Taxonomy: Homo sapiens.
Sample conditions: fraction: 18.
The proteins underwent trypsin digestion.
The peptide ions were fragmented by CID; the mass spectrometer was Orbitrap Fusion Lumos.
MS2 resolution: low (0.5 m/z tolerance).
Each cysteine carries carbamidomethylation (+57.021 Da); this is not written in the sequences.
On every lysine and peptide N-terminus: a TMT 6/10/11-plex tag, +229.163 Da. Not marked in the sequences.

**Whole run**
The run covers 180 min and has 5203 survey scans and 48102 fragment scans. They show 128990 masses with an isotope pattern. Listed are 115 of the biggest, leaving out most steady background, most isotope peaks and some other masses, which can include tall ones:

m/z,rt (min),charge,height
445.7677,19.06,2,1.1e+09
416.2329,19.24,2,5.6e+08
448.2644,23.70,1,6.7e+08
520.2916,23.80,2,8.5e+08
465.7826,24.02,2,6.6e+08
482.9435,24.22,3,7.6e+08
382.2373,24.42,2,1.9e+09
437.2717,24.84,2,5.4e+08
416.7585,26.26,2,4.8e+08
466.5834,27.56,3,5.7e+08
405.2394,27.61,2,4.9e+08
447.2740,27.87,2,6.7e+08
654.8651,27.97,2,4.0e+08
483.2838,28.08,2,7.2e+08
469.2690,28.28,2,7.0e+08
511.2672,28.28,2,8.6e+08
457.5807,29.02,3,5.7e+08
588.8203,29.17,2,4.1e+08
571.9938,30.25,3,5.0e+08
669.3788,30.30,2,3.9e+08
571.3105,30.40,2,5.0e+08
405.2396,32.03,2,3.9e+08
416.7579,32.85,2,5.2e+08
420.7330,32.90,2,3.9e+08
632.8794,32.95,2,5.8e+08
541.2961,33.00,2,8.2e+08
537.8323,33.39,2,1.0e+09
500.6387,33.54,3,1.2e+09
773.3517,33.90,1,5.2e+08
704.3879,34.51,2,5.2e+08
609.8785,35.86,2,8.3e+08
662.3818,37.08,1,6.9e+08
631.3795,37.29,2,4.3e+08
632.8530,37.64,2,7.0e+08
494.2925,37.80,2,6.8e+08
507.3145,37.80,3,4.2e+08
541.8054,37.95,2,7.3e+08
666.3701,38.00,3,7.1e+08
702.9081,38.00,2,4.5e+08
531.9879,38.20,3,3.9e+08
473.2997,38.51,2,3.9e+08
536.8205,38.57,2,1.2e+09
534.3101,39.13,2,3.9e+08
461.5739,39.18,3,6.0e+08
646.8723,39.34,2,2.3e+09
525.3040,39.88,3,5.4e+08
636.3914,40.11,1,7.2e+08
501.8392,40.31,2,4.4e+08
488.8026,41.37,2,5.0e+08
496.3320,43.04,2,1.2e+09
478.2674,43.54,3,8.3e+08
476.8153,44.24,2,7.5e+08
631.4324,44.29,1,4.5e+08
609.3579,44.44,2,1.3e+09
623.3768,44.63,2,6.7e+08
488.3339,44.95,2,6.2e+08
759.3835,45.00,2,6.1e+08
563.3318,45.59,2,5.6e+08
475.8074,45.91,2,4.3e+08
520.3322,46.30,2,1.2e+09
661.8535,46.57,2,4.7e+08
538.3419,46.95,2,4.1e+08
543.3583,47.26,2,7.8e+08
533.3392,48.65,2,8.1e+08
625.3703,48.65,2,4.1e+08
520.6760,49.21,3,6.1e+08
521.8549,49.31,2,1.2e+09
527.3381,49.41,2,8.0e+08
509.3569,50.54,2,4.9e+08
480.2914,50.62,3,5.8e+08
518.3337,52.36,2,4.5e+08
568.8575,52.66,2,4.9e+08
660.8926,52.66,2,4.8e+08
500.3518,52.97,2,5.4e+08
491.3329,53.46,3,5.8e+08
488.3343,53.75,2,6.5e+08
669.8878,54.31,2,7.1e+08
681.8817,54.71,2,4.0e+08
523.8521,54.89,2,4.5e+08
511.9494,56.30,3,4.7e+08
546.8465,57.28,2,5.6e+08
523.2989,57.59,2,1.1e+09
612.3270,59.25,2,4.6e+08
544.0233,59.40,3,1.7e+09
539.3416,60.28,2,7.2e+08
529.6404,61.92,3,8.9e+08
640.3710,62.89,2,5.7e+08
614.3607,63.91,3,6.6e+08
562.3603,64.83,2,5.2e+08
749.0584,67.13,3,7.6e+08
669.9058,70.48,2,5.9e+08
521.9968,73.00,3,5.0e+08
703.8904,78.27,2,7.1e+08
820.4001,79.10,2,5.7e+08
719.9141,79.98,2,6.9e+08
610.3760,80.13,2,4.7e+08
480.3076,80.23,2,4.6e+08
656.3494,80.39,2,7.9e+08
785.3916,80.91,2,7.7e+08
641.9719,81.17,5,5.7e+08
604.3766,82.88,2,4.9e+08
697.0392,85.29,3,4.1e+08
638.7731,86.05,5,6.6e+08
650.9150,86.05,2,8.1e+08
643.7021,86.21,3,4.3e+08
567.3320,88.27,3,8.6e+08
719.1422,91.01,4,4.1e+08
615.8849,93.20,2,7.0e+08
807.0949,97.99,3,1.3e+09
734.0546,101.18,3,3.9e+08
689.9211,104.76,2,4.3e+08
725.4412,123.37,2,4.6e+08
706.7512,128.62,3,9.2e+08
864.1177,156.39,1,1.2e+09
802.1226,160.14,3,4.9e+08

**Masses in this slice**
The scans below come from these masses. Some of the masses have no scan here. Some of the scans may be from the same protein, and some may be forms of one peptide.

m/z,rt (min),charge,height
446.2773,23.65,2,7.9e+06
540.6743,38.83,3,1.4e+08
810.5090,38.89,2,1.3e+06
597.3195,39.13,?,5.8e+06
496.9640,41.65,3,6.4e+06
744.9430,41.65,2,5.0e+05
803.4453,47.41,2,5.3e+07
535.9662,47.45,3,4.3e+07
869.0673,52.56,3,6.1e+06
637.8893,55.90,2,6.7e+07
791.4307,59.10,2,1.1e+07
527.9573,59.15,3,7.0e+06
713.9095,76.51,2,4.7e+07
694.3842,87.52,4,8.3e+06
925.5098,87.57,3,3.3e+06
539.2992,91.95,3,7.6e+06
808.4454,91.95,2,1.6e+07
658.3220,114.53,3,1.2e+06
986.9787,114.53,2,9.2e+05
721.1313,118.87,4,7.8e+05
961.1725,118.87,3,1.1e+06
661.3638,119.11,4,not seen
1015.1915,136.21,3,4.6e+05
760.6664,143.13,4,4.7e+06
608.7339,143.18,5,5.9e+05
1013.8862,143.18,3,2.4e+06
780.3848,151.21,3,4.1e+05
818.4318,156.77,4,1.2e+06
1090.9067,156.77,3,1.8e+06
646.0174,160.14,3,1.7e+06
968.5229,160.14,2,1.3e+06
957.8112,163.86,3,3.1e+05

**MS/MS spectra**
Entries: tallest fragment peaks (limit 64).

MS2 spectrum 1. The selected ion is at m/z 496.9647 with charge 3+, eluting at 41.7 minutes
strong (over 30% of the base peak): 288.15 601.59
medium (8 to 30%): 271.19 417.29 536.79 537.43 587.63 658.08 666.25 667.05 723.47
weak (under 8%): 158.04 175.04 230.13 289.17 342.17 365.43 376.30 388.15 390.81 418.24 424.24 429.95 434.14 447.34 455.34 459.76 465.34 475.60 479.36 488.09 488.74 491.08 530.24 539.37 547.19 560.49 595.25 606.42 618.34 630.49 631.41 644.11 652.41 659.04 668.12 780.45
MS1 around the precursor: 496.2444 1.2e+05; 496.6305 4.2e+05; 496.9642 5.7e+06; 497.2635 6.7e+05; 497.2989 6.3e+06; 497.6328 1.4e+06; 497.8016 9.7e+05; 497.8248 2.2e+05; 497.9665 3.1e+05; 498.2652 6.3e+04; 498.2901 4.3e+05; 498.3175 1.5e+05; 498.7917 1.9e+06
Sequences that fit:
1. AKAEVDELR, almost certain
Protein: E3 ubiquitin-protein ligase BRE1B (RNF40, O75150)
Assigned peaks: 175.04 [y1], 271.19 [y2-NH3], 288.15 [y2], 417.29 [y3], 418.24 [y3 isotope], 429.95 [b4²⁺], 479.36 [b5²⁺], 491.08 [parent-H2O³⁺], 536.79 [b6²⁺], 601.59 [b7²⁺], 630.49 [a2], 658.08 [b8²⁺]

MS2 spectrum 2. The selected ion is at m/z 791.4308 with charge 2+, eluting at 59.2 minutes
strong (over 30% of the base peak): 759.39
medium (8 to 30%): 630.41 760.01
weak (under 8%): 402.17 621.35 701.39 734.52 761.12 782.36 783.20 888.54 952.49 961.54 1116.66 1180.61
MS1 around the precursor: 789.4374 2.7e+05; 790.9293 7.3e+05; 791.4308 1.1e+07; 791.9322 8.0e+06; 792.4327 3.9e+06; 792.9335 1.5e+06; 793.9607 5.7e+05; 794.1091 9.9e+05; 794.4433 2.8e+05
Sequences that fit:
1. GDIDAM[+15.9949]ISSAK, highly likely
Protein: Laminin subunit alpha-3 (LAMA3, Q16787)
Assigned peaks: 402.17 [b2], 621.35 [y4], 630.41 [b4], 701.39 [b5], 782.36 [parent-H2O²⁺], 952.49 [y7], 961.54 [b7], 1180.61 [y9]

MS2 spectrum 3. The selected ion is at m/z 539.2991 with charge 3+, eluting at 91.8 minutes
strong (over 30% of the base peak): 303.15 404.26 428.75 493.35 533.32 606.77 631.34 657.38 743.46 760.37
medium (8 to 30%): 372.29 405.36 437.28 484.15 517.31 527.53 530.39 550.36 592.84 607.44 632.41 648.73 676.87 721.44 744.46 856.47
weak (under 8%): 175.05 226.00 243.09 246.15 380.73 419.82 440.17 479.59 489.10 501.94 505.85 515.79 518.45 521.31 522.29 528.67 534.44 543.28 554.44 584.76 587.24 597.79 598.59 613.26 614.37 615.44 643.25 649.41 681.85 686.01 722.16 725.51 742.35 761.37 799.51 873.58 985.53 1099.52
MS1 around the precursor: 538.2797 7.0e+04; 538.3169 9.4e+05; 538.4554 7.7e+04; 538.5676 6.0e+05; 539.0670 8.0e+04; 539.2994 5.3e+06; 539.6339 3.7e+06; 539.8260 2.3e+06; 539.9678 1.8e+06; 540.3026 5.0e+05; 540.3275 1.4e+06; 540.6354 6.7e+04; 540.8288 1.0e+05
Sequences that fit:
1. IAEAEIENLTGAR, almost certain
Protein: Deubiquitinase OTUD6B (OTUD6B, Q8N6M0)
Assigned peaks: 175.05 [y1], 246.15 [y2], 303.15 [y3], 380.73 [y7²⁺], 404.26 [y4], 405.36 [y4 isotope], 419.82 [b6-H2O²⁺], 428.75 [b6²⁺], 437.28 [y8²⁺], 493.35 [b7²⁺], 501.94 [y9²⁺], 517.31 [y5], 533.32 [parent-H2O³⁺], 543.28 [b3], 550.36 [b8²⁺], 592.84 [y11-H2O²⁺], 597.79 [b9-H2O²⁺], 606.77 [b9²⁺], 614.37 [b4], 631.34 [y6], 632.41 [y6 isotope], 657.38 [b10²⁺], 676.87 [b11-H2O²⁺], 686.01 [b11²⁺], 721.44 [b12²⁺], 742.35 [y7-H2O], 743.46 [b5], 744.46 [b5 isotope], 760.37 [y7], 761.37 [y7 isotope], 856.47 [b6], 873.58 [y8], 985.53 [b7], 1099.52 [b8]

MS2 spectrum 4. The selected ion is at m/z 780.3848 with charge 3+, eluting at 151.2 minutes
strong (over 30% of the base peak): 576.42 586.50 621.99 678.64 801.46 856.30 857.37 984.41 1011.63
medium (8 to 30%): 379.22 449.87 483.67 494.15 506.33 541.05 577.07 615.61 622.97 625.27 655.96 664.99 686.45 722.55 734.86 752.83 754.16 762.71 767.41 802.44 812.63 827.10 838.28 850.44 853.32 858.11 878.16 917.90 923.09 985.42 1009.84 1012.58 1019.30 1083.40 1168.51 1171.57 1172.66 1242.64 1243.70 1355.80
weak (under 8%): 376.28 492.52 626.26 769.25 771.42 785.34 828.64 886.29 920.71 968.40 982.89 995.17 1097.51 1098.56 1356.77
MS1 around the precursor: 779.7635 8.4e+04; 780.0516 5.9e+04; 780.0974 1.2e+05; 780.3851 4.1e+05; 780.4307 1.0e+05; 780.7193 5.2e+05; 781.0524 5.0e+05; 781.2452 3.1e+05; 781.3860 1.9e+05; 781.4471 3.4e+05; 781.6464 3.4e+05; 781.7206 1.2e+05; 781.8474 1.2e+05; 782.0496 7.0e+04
Sequences that fit:
1. ITEIDPICALQACMDGFR, almost certain
Protein: S-adenosylhomocysteine hydrolase-like protein 1 (AHCYL1, O43865)
Assigned peaks: 379.22 [y3], 449.87 [b6²⁺], 494.15 [y4], 586.50 [b8²⁺], 621.99 [b9²⁺], 625.27 [y5], 626.26 [y5 isotope], 655.96 [y11-H2O²⁺], 664.99 [y11²⁺], 678.64 [b10²⁺], 686.45 [b4], 785.34 [y6], 801.46 [b5], 802.44 [b5 isotope], 856.30 [y7], 857.37 [y7 isotope], 858.11 [b13²⁺], 984.41 [y8], 985.42 [y8 isotope], 1011.63 [b7], 1012.58 [b7 isotope], 1097.51 [y9], 1168.51 [y10], 1171.57 [b8], 1242.64 [b9], 1243.70 [b9 isotope], 1355.80 [b10], 1356.77 [b10 isotope]

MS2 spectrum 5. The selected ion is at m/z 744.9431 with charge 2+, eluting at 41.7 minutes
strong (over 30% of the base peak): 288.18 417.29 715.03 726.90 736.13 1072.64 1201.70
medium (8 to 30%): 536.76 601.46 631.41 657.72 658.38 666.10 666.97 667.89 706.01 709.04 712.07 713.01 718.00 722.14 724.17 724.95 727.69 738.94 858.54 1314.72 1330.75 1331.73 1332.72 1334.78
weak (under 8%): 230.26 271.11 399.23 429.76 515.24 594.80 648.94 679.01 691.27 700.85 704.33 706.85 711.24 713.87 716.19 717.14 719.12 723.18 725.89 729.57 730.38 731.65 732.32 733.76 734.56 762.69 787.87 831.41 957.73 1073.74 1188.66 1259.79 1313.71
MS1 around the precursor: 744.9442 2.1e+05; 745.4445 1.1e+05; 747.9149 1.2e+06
Same neutral mass as scan 1, at another charge and at about the same time. The peaks in common include scan 1's b4²⁺, b6²⁺, b7²⁺, y2 and y3.
Sequences that fit:
1. AKAEVDELR, almost certain
Protein: E3 ubiquitin-protein ligase BRE1B (RNF40, O75150)
Assigned peaks: 271.11 [y2-NH3], 288.18 [y2], 399.23 [y3-H2O], 417.29 [y3], 429.76 [b4²⁺], 515.24 [y4-NH3], 536.76 [b6²⁺], 594.80 [y8²⁺], 601.46 [b7²⁺], 631.41 [y5], 658.38 [b2], 729.57 [b3], 736.13 [parent-H2O²⁺], 831.41 [y7], 858.54 [b4], 957.73 [b5], 1072.64 [b6], 1073.74 [b6 isotope], 1188.66 [y8], 1201.70 [b7], 1314.72 [b8]

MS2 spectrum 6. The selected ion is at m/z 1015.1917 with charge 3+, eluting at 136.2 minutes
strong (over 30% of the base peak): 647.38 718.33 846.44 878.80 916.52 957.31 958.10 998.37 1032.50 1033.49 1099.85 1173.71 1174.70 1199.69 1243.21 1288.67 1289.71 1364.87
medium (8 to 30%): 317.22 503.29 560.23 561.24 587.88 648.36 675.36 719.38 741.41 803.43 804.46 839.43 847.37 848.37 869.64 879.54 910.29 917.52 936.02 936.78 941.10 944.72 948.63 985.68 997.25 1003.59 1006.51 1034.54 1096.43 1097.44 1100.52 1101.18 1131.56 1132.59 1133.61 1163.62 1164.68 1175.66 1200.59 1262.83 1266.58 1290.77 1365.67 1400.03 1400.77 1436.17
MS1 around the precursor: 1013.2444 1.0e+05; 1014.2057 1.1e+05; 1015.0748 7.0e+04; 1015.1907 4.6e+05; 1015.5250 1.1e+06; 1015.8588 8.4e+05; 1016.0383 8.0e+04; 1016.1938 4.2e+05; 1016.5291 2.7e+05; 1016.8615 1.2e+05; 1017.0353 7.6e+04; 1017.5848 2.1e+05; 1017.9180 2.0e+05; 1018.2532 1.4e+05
Sequences that fit:
1. FQAVQISGLDPNGEQVVWQASGWAAR, almost certain
Protein: Peptide deformylase, mitochondrial (PDF, Q9HBH1)
Assigned peaks: 317.22 [y3], 503.29 [y4], 560.23 [y5], 561.24 [y5 isotope], 647.38 [y6], 648.36 [y6 isotope], 675.36 [b4], 718.33 [y7], 719.38 [y7 isotope], 803.43 [b5], 846.44 [y8], 878.80 [y16²⁺], 916.52 [b6], 917.52 [b6 isotope], 936.02 [y17²⁺], 957.31 [b16²⁺], 1003.59 [b7], 1006.51 [b17²⁺], 1032.50 [y9], 1099.85 [b18²⁺], 1131.56 [y10], 1163.62 [b19²⁺], 1173.71 [b9], 1174.70 [b9 isotope], 1288.67 [b10], 1400.03 [b24²⁺]

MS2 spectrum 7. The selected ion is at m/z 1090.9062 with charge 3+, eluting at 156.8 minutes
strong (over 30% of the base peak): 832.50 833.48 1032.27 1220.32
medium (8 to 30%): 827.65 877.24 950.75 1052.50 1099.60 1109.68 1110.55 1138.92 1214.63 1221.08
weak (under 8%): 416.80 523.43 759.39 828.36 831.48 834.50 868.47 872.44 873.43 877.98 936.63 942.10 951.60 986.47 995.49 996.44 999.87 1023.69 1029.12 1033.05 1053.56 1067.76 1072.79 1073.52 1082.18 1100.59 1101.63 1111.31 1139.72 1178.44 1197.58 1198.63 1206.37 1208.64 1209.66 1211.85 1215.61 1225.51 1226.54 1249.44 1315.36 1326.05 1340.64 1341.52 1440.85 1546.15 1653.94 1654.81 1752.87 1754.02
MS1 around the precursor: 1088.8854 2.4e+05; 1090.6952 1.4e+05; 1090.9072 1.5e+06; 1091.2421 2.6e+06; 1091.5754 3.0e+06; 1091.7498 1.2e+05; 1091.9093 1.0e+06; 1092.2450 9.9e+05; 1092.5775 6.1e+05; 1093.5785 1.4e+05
Sequences that fit:
1. NSNTLLNLDPENVVFYVGGYPPDFK, almost certain
Protein: Laminin subunit alpha-3 (LAMA3, Q16787)
Assigned peaks: 416.80 [y5²⁺], 523.43 [y2], 759.39 [b5], 827.65 [b13²⁺], 832.50 [y5], 833.48 [y5 isotope], 872.44 [b6], 873.43 [b6 isotope], 877.24 [b14²⁺], 950.75 [b15²⁺], 986.47 [b7], 995.49 [y6], 996.44 [y6 isotope], 1029.12 [y16²⁺], 1032.27 [b16²⁺], 1052.50 [y7], 1053.56 [y7 isotope], 1099.60 [b8], 1100.59 [b8 isotope], 1109.68 [y8], 1110.55 [y8 isotope], 1138.92 [b19²⁺], 1197.58 [b9-NH3], 1198.63 [b9-NH3 isotope], 1208.64 [y9], 1209.66 [y9 isotope], 1214.63 [b9], 1215.61 [b9 isotope], 1220.32 [b20²⁺], 1653.94 [b13], 1654.81 [b13 isotope], 1752.87 [b14], 1754.02 [b14 isotope]

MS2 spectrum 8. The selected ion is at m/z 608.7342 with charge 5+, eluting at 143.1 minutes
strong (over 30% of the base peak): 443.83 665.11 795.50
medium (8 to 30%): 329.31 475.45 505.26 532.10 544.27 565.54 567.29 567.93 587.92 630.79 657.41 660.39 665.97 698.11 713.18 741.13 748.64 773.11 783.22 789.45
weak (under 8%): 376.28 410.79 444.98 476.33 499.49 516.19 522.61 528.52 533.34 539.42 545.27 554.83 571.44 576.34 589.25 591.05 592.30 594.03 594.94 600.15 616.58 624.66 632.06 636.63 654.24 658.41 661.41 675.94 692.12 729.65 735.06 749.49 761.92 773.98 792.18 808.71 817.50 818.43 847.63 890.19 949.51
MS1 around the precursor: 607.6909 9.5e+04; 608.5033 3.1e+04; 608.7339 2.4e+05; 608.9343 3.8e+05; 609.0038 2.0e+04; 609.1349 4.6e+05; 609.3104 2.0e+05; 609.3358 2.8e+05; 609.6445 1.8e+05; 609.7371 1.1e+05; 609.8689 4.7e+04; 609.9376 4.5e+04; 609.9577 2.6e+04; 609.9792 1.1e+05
Sequences that fit:
1. TNVLYELAQYASEPSEQELLRK, almost certain
Protein: NADPH--cytochrome P450 reductase (POR, P16435)
Assigned peaks: 329.31 [b4²⁺], 376.28 [y1], 475.45 [b6²⁺], 532.10 [y2 or b7²⁺], 544.27 [b3], 545.27 [b3 isotope], 657.41 [b4], 658.41 [b4 isotope], 665.11 [y9²⁺], 748.64 [b11²⁺], 773.11 [y11²⁺], 795.50 [y18³⁺], 949.51 [b6]

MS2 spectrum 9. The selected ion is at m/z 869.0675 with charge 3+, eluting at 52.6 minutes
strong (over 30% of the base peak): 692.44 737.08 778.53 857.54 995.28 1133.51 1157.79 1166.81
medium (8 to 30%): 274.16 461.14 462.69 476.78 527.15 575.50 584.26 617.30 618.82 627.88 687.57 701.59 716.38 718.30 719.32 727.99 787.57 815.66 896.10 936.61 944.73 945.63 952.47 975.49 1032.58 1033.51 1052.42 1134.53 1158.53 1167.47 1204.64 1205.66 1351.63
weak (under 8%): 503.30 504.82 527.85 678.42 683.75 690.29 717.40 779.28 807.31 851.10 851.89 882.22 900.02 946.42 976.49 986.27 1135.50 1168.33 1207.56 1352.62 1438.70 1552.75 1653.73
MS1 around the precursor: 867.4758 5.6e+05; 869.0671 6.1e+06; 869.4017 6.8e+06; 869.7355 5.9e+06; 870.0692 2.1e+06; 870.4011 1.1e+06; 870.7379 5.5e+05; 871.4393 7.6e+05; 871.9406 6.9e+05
Sequences that fit:
1. ACPCPHTNSFATGCVVNGGDVR, almost certain
Protein: Laminin subunit alpha-3 (LAMA3, Q16787)
Assigned peaks: 274.16 [y2], 461.14 [b2], 476.78 [b6²⁺], 503.30 [y5], 527.15 [b7²⁺], 584.26 [b8²⁺], 617.30 [y6], 627.88 [b9²⁺], 690.29 [a4], 701.59 [b10²⁺], 716.38 [y7], 717.40 [y7 isotope], 718.30 [b4], 719.32 [b4 isotope], 727.99 [b11-H2O²⁺], 737.08 [b11²⁺], 778.53 [b12-H2O²⁺], 787.57 [b12²⁺], 896.10 [y17²⁺ or b14²⁺], 936.61 [b15-H2O²⁺], 944.73 [y18²⁺], 945.63 [b15²⁺], 952.47 [b6], 975.49 [y9], 976.49 [y9 isotope], 995.28 [b16²⁺], 1032.58 [y10], 1033.51 [y10 isotope], 1052.42 [b17²⁺], 1133.51 [y11], 1134.53 [y11 isotope], 1157.79 [b20-H2O²⁺], 1166.81 [b20²⁺], 1167.47 [b8], 1168.33 [b8 isotope], 1204.64 [y12], 1205.66 [y12 isotope], 1351.63 [y13], 1352.62 [y13 isotope], 1438.70 [y14], 1552.75 [y15], 1653.73 [y16]

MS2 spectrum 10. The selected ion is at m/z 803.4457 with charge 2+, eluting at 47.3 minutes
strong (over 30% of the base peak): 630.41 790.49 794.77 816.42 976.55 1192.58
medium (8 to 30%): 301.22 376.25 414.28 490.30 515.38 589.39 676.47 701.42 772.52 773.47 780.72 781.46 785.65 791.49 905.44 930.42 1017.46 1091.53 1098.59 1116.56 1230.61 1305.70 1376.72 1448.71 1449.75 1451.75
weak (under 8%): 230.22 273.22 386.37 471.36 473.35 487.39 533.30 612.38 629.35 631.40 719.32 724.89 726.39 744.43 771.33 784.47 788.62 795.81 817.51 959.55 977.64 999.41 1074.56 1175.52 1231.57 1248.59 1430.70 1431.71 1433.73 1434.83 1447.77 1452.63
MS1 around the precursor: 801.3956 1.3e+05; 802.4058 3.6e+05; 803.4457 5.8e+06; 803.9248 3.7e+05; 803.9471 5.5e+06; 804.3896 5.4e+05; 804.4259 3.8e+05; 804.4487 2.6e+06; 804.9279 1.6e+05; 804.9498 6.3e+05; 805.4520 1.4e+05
Sequences that fit:
1. ALTDADNSVNK, almost certain
Protein: Laminin subunit alpha-3 (LAMA3, Q16787)
Assigned peaks: 273.22 [a1], 301.22 [b1], 376.25 [y1], 386.37 [a2], 414.28 [b2], 473.35 [y2-NH3], 487.39 [a3], 490.30 [y2], 515.38 [b3], 589.39 [y3], 612.38 [b4-H2O], 630.41 [b4], 631.40 [b4 isotope], 676.47 [y4], 701.42 [b5], 772.52 [y5-H2O], 773.47 [y5-NH3], 790.49 [y5], 791.49 [y5 isotope], 794.77 [parent-H2O²⁺], 816.42 [b6], 817.51 [b6 isotope], 905.44 [y6], 930.42 [b7], 959.55 [y7-NH3], 976.55 [y7], 977.64 [y7 isotope], 999.41 [b8-H2O], 1017.46 [b8], 1074.56 [y8-NH3], 1091.53 [y8], 1098.59 [b9-H2O], 1116.56 [b9], 1175.52 [y9-NH3], 1192.58 [y9], 1230.61 [b10], 1231.57 [b10 isotope], 1305.70 [y10]

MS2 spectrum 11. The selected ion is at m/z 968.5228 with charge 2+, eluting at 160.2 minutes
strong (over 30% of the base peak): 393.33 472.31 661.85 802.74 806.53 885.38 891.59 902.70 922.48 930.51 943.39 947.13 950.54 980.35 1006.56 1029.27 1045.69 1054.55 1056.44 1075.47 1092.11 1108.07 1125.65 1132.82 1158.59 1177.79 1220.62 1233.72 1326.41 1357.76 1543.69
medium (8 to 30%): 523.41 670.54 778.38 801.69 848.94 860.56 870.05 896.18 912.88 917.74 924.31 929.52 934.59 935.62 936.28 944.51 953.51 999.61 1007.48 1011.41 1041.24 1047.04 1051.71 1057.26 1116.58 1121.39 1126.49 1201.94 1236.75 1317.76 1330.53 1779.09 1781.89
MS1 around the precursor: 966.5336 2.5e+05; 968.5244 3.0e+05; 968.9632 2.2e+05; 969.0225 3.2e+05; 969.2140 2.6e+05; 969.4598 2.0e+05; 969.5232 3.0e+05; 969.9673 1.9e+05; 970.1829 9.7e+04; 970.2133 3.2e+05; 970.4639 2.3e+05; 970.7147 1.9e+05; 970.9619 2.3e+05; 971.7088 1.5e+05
Sequences that fit:
1. YWAQLDETVEALLR, almost certain
Protein: E3 ubiquitin-protein ligase BRE1B (RNF40, O75150)
Assigned peaks: 393.33 [b1], 472.31 [y4], 523.41 [y9²⁺], 670.54 [y12-H2O²⁺], 778.38 [b4], 801.69 [y7], 891.59 [b5], 930.51 [y8], 1006.56 [b6], 1007.48 [b6 isotope], 1045.69 [y9], 1158.59 [y10], 1236.75 [b8], 1317.76 [b9-H2O], 1357.76 [y12], 1543.69 [y13]

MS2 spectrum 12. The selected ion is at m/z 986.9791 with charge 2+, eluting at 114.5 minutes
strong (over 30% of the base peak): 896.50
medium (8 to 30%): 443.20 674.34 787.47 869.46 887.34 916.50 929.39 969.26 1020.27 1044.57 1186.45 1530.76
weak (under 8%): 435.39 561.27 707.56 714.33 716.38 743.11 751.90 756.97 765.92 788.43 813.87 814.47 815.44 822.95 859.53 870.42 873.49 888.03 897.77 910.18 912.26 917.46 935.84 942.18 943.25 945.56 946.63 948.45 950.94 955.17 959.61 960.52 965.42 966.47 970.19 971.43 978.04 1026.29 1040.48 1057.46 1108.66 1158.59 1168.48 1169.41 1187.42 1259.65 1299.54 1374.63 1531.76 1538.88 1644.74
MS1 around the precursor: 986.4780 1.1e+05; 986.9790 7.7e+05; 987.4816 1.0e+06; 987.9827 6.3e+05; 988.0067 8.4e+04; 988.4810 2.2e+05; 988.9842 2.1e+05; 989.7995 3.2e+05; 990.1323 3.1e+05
Sequences that fit:
1. AEMIIEQNTDGVNFY, almost certain
Protein: Retinoid-inducible serine carboxypeptidase (SCPEP1, Q9HB40)
Assigned peaks: 443.20 [y3], 561.27 [b3], 674.34 [b4], 714.33 [y6], 787.47 [b5], 788.43 [b5 isotope], 815.44 [y7], 916.50 [b6], 917.46 [b6 isotope], 929.39 [y8], 978.04 [parent-H2O²⁺], 1044.57 [b7], 1057.46 [y9], 1158.59 [b8], 1168.48 [y10-H2O], 1169.41 [y10-NH3], 1186.45 [y10], 1187.42 [y10 isotope], 1259.65 [b9], 1299.54 [y11], 1374.63 [b10], 1530.76 [b12], 1531.76 [b12 isotope], 1644.74 [b13]

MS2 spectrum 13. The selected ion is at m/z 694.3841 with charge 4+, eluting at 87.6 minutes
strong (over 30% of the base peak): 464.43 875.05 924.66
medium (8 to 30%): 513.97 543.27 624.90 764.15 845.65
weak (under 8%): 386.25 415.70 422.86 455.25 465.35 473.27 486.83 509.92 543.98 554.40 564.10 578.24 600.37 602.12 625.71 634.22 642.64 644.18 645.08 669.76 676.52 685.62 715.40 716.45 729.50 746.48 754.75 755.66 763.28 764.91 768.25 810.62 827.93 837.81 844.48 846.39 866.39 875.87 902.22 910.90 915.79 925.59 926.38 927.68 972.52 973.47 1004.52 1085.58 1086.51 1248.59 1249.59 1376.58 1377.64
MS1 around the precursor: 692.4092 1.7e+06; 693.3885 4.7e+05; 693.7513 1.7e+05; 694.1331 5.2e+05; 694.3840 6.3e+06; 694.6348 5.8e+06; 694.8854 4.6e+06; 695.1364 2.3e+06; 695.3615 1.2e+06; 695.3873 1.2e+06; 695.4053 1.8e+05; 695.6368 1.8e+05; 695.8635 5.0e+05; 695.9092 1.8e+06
Sequences that fit:
1. NEELEQLYQDQEVPKPK, almost certain
Protein: Pyridoxine-5'-phosphate oxidase (PNPO, Q9NVS9)
Assigned peaks: 464.43 [y4²⁺], 513.97 [y5²⁺], 543.27 [b7²⁺], 624.90 [b8²⁺], 715.40 [b4], 716.45 [b4 isotope], 746.48 [b10²⁺], 764.15 [y9²⁺], 844.48 [b5], 845.65 [y10²⁺], 875.05 [b12²⁺], 902.22 [y11²⁺], 924.66 [b13²⁺], 927.68 [y4], 972.52 [b6], 973.47 [b6 isotope], 1085.58 [b7], 1086.51 [b7 isotope], 1248.59 [b8], 1376.58 [b9], 1377.64 [b9 isotope]

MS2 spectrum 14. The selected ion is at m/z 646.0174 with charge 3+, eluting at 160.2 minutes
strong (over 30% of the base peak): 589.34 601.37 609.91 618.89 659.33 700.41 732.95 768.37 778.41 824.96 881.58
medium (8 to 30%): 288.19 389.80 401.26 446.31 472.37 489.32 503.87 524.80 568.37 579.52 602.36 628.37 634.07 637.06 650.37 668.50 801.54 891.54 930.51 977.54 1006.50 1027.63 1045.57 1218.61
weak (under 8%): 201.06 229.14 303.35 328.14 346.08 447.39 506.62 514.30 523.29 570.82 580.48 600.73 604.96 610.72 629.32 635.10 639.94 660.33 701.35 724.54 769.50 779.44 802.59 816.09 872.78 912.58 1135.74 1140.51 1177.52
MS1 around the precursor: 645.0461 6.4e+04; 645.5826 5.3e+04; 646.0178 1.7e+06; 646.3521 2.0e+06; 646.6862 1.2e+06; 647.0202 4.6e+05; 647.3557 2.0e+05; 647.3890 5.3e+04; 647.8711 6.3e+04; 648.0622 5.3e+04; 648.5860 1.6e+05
The same neutral mass as scan 11, at another charge and at about the same time. Shared peaks include scan 11's b4, b5, b6, y4, y7, y8, y9 and y9²⁺.
Sequences that fit:
1. YWAQLDETVEALLR, almost certain
Protein: E3 ubiquitin-protein ligase BRE1B (RNF40, O75150)
Assigned peaks: 201.06 [y3²⁺], 288.19 [y2], 389.80 [b4²⁺], 401.26 [y3], 446.31 [b5²⁺], 472.37 [y4], 503.87 [b6²⁺], 514.30 [y9-H2O²⁺], 523.29 [y9²⁺], 568.37 [b7²⁺], 570.82 [y10-H2O²⁺], 601.37 [y5], 602.36 [y5 isotope], 609.91 [b8-H2O²⁺], 618.89 [b8²⁺], 650.37 [b3], 659.33 [b9-H2O²⁺], 668.50 [b9²⁺], 700.41 [y6], 701.35 [y6 isotope], 732.95 [b10²⁺], 768.37 [b11²⁺], 778.41 [b4], 779.44 [b4 isotope], 801.54 [y7], 802.59 [y7 isotope], 816.09 [b12-H2O²⁺], 824.96 [b12²⁺], 881.58 [b13²⁺], 891.54 [b5], 912.58 [y8-H2O], 930.51 [y8], 1006.50 [b6], 1045.57 [y9], 1218.61 [b8-H2O]

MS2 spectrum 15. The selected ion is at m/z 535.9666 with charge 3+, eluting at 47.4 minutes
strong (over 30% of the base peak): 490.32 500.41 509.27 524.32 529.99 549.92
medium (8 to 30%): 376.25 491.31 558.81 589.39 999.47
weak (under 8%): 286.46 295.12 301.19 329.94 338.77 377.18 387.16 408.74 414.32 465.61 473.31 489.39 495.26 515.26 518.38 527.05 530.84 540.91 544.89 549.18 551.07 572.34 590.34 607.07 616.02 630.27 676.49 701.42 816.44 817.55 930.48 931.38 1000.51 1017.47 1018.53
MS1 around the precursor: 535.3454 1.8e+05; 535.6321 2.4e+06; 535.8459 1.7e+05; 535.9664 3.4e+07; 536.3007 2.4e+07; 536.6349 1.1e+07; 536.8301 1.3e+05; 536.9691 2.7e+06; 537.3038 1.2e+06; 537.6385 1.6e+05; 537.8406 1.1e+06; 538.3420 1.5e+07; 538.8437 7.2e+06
Same neutral mass as scan 10, in a different charge state and at about the same time. Shared peaks include scan 10's b5, b6, b7, b8, y1, y2, y3 and y4.
Sequences that fit:
1. ALTDADNSVNK, almost certain
Protein: Laminin subunit alpha-3 (LAMA3, Q16787)
Assigned peaks: 295.12 [y3²⁺], 301.19 [b1], 376.25 [y1], 377.18 [y1 isotope], 408.74 [b6²⁺], 414.32 [b2], 473.31 [y2-NH3], 490.32 [y2], 491.31 [y2 isotope], 500.41 [b8-H2O²⁺], 509.27 [b8²⁺], 529.99 [parent-H2O³⁺], 549.92 [b9-H2O²⁺], 558.81 [b9²⁺], 572.34 [y3-NH3], 589.39 [y3], 590.34 [y3 isotope], 616.02 [b10²⁺], 630.27 [b4], 676.49 [y4], 701.42 [b5], 816.44 [b6], 817.55 [b6 isotope], 930.48 [b7], 931.38 [b7 isotope], 999.47 [b8-H2O], 1017.47 [b8], 1018.53 [b8 isotope]

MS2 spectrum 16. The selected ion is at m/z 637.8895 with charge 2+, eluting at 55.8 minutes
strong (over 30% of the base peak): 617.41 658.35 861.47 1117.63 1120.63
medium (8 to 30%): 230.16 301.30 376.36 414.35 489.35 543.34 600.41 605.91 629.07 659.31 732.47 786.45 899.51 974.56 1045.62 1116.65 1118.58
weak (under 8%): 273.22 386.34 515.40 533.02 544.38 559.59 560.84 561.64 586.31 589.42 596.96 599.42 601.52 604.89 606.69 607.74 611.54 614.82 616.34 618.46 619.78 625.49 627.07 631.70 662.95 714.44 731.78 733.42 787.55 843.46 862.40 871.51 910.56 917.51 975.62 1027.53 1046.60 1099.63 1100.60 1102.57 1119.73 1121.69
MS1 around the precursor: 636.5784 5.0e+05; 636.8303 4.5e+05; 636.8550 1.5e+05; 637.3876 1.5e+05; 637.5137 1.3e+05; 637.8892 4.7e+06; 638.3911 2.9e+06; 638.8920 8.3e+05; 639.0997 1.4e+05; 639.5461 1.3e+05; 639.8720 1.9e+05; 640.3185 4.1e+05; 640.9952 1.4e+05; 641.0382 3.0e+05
Sequences that fit:
1. AIEDQLK, almost certain
Protein: Deubiquitinase OTUD6B (OTUD6B, Q8N6M0)
Assigned peaks: 273.22 [a1], 301.30 [b1], 376.36 [y1], 386.34 [a2], 414.35 [b2], 489.35 [y2], 515.40 [a3], 543.34 [b3], 544.38 [b3 isotope], 599.42 [y3-H2O], 600.41 [y3-NH3], 601.52 [y3-NH3 isotope], 617.41 [y3], 618.46 [y3 isotope], 629.07 [parent-H2O²⁺], 658.35 [b4], 659.31 [b4 isotope], 714.44 [y4-H2O], 732.47 [y4], 733.42 [y4 isotope], 786.45 [b5], 787.55 [b5 isotope], 843.46 [y5-H2O], 861.47 [y5], 862.40 [y5 isotope], 871.51 [a6], 899.51 [b6], 974.56 [y6], 975.62 [y6 isotope]

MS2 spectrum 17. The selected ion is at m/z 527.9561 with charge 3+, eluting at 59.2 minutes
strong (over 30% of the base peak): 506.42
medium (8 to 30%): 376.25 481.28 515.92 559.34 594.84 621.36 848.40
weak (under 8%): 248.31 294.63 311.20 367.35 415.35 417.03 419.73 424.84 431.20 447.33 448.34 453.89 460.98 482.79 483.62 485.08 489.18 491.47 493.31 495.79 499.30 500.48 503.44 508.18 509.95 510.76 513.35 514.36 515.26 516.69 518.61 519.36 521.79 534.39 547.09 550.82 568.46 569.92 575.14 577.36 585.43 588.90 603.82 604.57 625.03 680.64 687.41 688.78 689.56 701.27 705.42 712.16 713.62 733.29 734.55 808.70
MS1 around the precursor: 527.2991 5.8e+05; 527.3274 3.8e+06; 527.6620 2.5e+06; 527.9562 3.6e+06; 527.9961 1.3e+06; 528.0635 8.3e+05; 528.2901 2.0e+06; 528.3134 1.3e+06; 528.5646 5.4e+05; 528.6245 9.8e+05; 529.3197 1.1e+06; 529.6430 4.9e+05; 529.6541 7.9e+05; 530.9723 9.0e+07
Sequences that fit:
1. GDIDAM[+15.9949]ISSAK, almost certain
Protein: Laminin subunit alpha-3 (LAMA3, Q16787)
Assigned peaks: 376.25 [y1], 424.84 [b6²⁺], 447.33 [y2], 448.34 [y2 isotope], 481.28 [b7²⁺], 515.92 [b8-H2O²⁺], 559.34 [b9-H2O²⁺], 594.84 [b10-H2O²⁺], 603.82 [b10²⁺], 621.36 [y4], 848.40 [b6]

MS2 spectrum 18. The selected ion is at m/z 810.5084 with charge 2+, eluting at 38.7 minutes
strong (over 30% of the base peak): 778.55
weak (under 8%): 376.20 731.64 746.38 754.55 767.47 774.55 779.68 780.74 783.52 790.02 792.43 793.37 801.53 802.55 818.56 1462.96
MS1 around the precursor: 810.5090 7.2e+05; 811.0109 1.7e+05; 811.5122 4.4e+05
Sequences that fit:
1. SQKPVM[+15.9949]VK, highly likely
Protein: Large ribosomal subunit protein eL28 (RPL28, P46779)
Assigned peaks: 774.55 [a3], 802.55 [b3]

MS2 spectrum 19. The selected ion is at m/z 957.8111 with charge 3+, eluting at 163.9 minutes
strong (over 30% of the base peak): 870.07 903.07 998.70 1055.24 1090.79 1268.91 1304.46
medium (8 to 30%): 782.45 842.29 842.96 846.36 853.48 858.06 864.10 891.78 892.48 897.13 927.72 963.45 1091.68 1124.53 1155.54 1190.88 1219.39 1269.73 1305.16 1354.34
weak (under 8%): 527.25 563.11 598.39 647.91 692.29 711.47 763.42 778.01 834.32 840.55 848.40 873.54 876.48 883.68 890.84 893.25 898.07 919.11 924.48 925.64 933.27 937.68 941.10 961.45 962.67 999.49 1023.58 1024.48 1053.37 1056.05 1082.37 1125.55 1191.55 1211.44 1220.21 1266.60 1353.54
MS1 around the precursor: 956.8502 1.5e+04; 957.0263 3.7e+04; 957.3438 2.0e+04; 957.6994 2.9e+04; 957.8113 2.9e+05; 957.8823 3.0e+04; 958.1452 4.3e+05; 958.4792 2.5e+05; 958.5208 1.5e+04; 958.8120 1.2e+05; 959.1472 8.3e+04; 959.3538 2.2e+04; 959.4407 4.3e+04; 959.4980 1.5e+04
Sequences that fit:
1. WSACNIYSTQNEVAAALAEAGVAVF, highly likely
Protein: S-adenosylhomocysteine hydrolase-like protein 1 (AHCYL1, O43865)
Assigned peaks: 692.29 [y7], 763.42 [y8], 842.29 [b12²⁺], 848.40 [b5], 876.48 [y9], 891.78 [b13²⁺], 927.72 [b14²⁺], 961.45 [b6], 963.45 [b15²⁺], 998.70 [b16²⁺], 1055.24 [b17²⁺], 1090.79 [b18²⁺], 1124.53 [b7], 1125.55 [b7 isotope], 1155.54 [b19²⁺], 1190.88 [b20²⁺], 1211.44 [b8], 1219.39 [b21²⁺], 1268.91 [b22²⁺], 1304.46 [b23²⁺]

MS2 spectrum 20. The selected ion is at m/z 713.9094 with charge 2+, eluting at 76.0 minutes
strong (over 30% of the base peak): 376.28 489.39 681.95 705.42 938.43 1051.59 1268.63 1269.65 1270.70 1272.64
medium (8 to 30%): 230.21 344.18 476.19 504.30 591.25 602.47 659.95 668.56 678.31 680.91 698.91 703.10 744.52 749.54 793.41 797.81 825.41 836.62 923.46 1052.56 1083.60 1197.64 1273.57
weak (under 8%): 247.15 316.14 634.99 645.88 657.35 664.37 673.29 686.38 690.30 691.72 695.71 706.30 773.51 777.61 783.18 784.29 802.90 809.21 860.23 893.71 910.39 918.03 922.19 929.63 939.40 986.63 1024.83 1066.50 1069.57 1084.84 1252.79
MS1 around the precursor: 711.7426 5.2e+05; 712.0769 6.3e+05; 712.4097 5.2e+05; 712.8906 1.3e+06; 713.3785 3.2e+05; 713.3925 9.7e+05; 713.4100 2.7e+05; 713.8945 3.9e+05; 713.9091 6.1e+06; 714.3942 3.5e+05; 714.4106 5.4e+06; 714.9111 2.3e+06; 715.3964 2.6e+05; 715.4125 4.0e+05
Sequences that fit:
1. NCSSFLIK, almost certain
Protein: Large ribosomal subunit protein eL28 (RPL28, P46779)
Assigned peaks: 316.14 [a1], 344.18 [b1], 376.28 [y1], 476.19 [a2], 489.39 [y2], 504.30 [b2], 591.25 [b3], 602.47 [y3], 678.31 [b4], 749.54 [y4], 825.41 [b5], 836.62 [y5], 910.39 [a6], 923.46 [y6], 938.43 [b6], 939.40 [b6 isotope], 1051.59 [b7], 1052.56 [b7 isotope], 1083.60 [y7]

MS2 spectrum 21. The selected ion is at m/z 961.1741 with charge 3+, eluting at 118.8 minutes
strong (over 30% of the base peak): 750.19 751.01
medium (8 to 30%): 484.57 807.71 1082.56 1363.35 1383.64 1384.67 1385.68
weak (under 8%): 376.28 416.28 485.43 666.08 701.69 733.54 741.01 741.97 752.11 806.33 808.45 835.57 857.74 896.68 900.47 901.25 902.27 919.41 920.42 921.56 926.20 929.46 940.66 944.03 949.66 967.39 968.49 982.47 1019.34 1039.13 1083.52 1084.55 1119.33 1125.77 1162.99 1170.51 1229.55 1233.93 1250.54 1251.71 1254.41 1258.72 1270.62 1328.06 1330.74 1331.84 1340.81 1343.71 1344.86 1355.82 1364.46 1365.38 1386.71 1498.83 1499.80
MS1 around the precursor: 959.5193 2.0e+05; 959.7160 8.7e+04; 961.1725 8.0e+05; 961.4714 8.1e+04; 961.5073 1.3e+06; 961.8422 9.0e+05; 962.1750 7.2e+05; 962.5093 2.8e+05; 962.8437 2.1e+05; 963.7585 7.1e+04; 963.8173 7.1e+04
Sequences that fit:
1. WTECLYSVDPATFDAYKK, almost certain
Protein: Oxysterol-binding protein-related protein 1 (OSBPL1A, Q9BXW6)
Assigned peaks: 376.28 [y1], 416.28 [b1], 484.57 [y4²⁺], 733.54 [y2], 750.19 [y9²⁺], 806.33 [b4], 807.71 [y10²⁺], 896.68 [y3], 919.41 [b5], 949.66 [y4-H2O], 1082.56 [b6 or y5], 1330.74 [y7], 1383.64 [b9], 1384.67 [y8-NH3], 1385.68 [y8-NH3 isotope], 1498.83 [y9]

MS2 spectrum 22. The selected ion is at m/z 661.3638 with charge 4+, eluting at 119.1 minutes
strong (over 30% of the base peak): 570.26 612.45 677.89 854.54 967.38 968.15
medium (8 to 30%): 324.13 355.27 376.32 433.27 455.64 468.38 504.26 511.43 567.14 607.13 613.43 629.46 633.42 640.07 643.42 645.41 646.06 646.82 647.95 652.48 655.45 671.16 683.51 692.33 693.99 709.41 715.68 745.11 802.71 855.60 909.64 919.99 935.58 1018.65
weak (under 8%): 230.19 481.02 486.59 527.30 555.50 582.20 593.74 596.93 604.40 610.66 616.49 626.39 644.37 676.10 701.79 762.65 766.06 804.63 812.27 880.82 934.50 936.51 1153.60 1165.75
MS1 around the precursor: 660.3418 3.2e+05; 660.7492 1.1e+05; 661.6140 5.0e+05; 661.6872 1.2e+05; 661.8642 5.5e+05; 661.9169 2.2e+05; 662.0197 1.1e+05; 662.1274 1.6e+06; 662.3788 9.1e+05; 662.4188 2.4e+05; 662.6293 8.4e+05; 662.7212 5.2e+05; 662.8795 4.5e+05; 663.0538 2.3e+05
Sequences that fit:
1. LVLGPPEPPFSHVCQVGDPVLR, highly likely
Protein: Peptide deformylase, mitochondrial (PDF, Q9HBH1)
Assigned peaks: 527.30 [a3], 555.50 [b3], 570.26 [y15³⁺], 612.45 [b4], 613.43 [b4 isotope], 645.41 [y17³⁺], 677.89 [y18³⁺], 709.41 [b5], 854.54 [y15²⁺], 880.82 [b14²⁺], 935.58 [b7], 936.51 [b7 isotope], 967.38 [y17²⁺]

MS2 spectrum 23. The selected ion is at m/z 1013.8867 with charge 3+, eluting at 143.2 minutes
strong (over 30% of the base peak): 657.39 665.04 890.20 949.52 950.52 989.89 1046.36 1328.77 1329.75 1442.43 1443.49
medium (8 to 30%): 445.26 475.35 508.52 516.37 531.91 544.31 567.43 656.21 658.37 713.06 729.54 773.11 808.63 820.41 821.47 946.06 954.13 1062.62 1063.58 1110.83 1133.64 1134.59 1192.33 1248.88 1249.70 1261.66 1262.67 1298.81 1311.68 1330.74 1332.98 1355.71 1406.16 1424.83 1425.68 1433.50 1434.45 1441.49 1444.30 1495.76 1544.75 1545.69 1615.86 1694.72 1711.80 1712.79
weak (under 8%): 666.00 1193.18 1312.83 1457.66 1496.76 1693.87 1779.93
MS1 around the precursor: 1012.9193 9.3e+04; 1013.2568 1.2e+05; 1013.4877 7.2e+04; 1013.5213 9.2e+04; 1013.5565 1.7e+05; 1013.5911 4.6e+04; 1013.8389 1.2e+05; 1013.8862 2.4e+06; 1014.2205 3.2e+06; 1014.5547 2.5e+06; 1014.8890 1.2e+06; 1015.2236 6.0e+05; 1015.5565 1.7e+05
The same neutral mass as scan 8, at another charge and at about the same time. The peaks in common include that scan's b3, b4, b6, b6²⁺, y9²⁺ and y11²⁺.
Sequences that fit:
1. TNVLYELAQYASEPSEQELLRK, almost certain
Protein: NADPH--cytochrome P450 reductase (POR, P16435)
Assigned peaks: 445.26 [b2], 475.35 [b6²⁺], 508.52 [y6²⁺], 516.37 [a3], 531.91 [b7²⁺], 544.31 [b3], 567.43 [b8²⁺], 657.39 [b4], 658.37 [b4 isotope], 665.04 [y9²⁺], 713.06 [b10²⁺], 729.54 [y10²⁺], 773.11 [y11²⁺], 808.63 [y12²⁺], 820.41 [b5], 821.47 [b5 isotope], 890.20 [y13²⁺], 949.52 [b6], 950.52 [b6 isotope], 954.13 [y14²⁺], 989.89 [y15²⁺], 1046.36 [y16²⁺], 1062.62 [b7], 1063.58 [b7 isotope], 1110.83 [y17²⁺], 1133.64 [b8], 1134.59 [b8 isotope], 1192.33 [y18²⁺], 1248.88 [y19²⁺], 1261.66 [b9], 1262.67 [b9 isotope], 1311.68 [y9-NH3], 1312.83 [y9-NH3 isotope], 1328.77 [y9], 1329.75 [y9 isotope], 1332.98 [b21²⁺], 1355.71 [y21²⁺], 1424.83 [b10], 1425.68 [b10 isotope], 1457.66 [y10], 1495.76 [b11], 1496.76 [b11 isotope], 1544.75 [y11], 1545.69 [y11 isotope], 1615.86 [y12], 1693.87 [b13-H2O], 1694.72 [b13-H2O isotope], 1711.80 [b13], 1712.79 [b13 isotope]

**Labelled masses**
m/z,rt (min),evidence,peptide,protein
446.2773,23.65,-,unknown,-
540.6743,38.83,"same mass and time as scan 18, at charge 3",SQKPVM[+15.9949]VK,RPL28
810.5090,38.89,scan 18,SQKPVM[+15.9949]VK,RPL28
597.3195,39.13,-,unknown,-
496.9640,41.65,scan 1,AKAEVDELR,RNF40
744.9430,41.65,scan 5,AKAEVDELR,RNF40
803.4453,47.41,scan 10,ALTDADNSVNK,LAMA3
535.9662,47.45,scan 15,ALTDADNSVNK,LAMA3
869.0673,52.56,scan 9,ACPCPHTNSFATGCVVNGGDVR,LAMA3
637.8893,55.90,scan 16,AIEDQLK,OTUD6B
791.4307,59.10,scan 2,GDIDAM[+15.9949]ISSAK,LAMA3
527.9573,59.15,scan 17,GDIDAM[+15.9949]ISSAK,LAMA3
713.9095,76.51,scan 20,NCSSFLIK,RPL28
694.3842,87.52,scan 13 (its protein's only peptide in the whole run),NEELEQLYQDQEVPKPK,PNPO (rests on one peptide)
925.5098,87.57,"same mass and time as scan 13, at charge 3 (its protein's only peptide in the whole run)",NEELEQLYQDQEVPKPK,PNPO (rests on one peptide)
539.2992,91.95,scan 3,IAEAEIENLTGAR,OTUD6B
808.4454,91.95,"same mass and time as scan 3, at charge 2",IAEAEIENLTGAR,OTUD6B
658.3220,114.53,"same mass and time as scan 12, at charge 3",AEMIIEQNTDGVNFY,SCPEP1
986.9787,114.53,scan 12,AEMIIEQNTDGVNFY,SCPEP1
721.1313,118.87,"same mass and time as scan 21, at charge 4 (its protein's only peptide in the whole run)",WTECLYSVDPATFDAYKK,OSBPL1A (rests on one peptide)
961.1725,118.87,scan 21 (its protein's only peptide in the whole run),WTECLYSVDPATFDAYKK,OSBPL1A (rests on one peptide)
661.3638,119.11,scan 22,LVLGPPEPPFSHVCQVGDPVLR,PDF
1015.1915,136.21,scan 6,FQAVQISGLDPNGEQVVWQASGWAAR,PDF
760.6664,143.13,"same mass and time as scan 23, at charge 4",TNVLYELAQYASEPSEQELLRK,POR
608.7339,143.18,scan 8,TNVLYELAQYASEPSEQELLRK,POR
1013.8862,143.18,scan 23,TNVLYELAQYASEPSEQELLRK,POR
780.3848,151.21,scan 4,ITEIDPICALQACMDGFR,AHCYL1
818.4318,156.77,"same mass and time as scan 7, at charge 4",NSNTLLNLDPENVVFYVGGYPPDFK,LAMA3
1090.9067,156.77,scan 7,NSNTLLNLDPENVVFYVGGYPPDFK,LAMA3
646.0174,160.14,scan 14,YWAQLDETVEALLR,RNF40
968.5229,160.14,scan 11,YWAQLDETVEALLR,RNF40
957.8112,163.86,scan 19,WSACNIYSTQNEVAAALAEAGVAVF,AHCYL1

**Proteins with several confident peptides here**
- Scans 1, 5, 11 and 14: 2 peptides of E3 ubiquitin-protein ligase BRE1B (RNF40, O75150). These scans cover residues 97-110 and 696-704 of its 1001 residues.
- Scans 2, 7, 9, 10, 15 and 17: 4 peptides of Laminin subunit alpha-3 (LAMA3, Q16787). These scans cover residues 1733-1754, 2279-2289, 2331-2341 and 2524-2548 of its 3333 residues.
- Scans 3 and 16: 2 peptides of Deubiquitinase OTUD6B (OTUD6B, Q8N6M0). These scans cover residues 119-131 and 162-168 of its 293 residues.
- Scans 4 and 19: 2 peptides of S-adenosylhomocysteine hydrolase-like protein 1 (AHCYL1, O43865). These scans cover residues 174-198 and 339-356 of its 530 residues.
- Scans 6 and 22: 2 peptides of Peptide deformylase, mitochondrial (PDF, Q9HBH1). These scans cover residues 55-76 and 185-210 of its 243 residues.
- Scans 18 and 20: 2 peptides of Large ribosomal subunit protein eL28 (RPL28, P46779). These scans cover residues 12-19 and 120-127 of its 137 residues.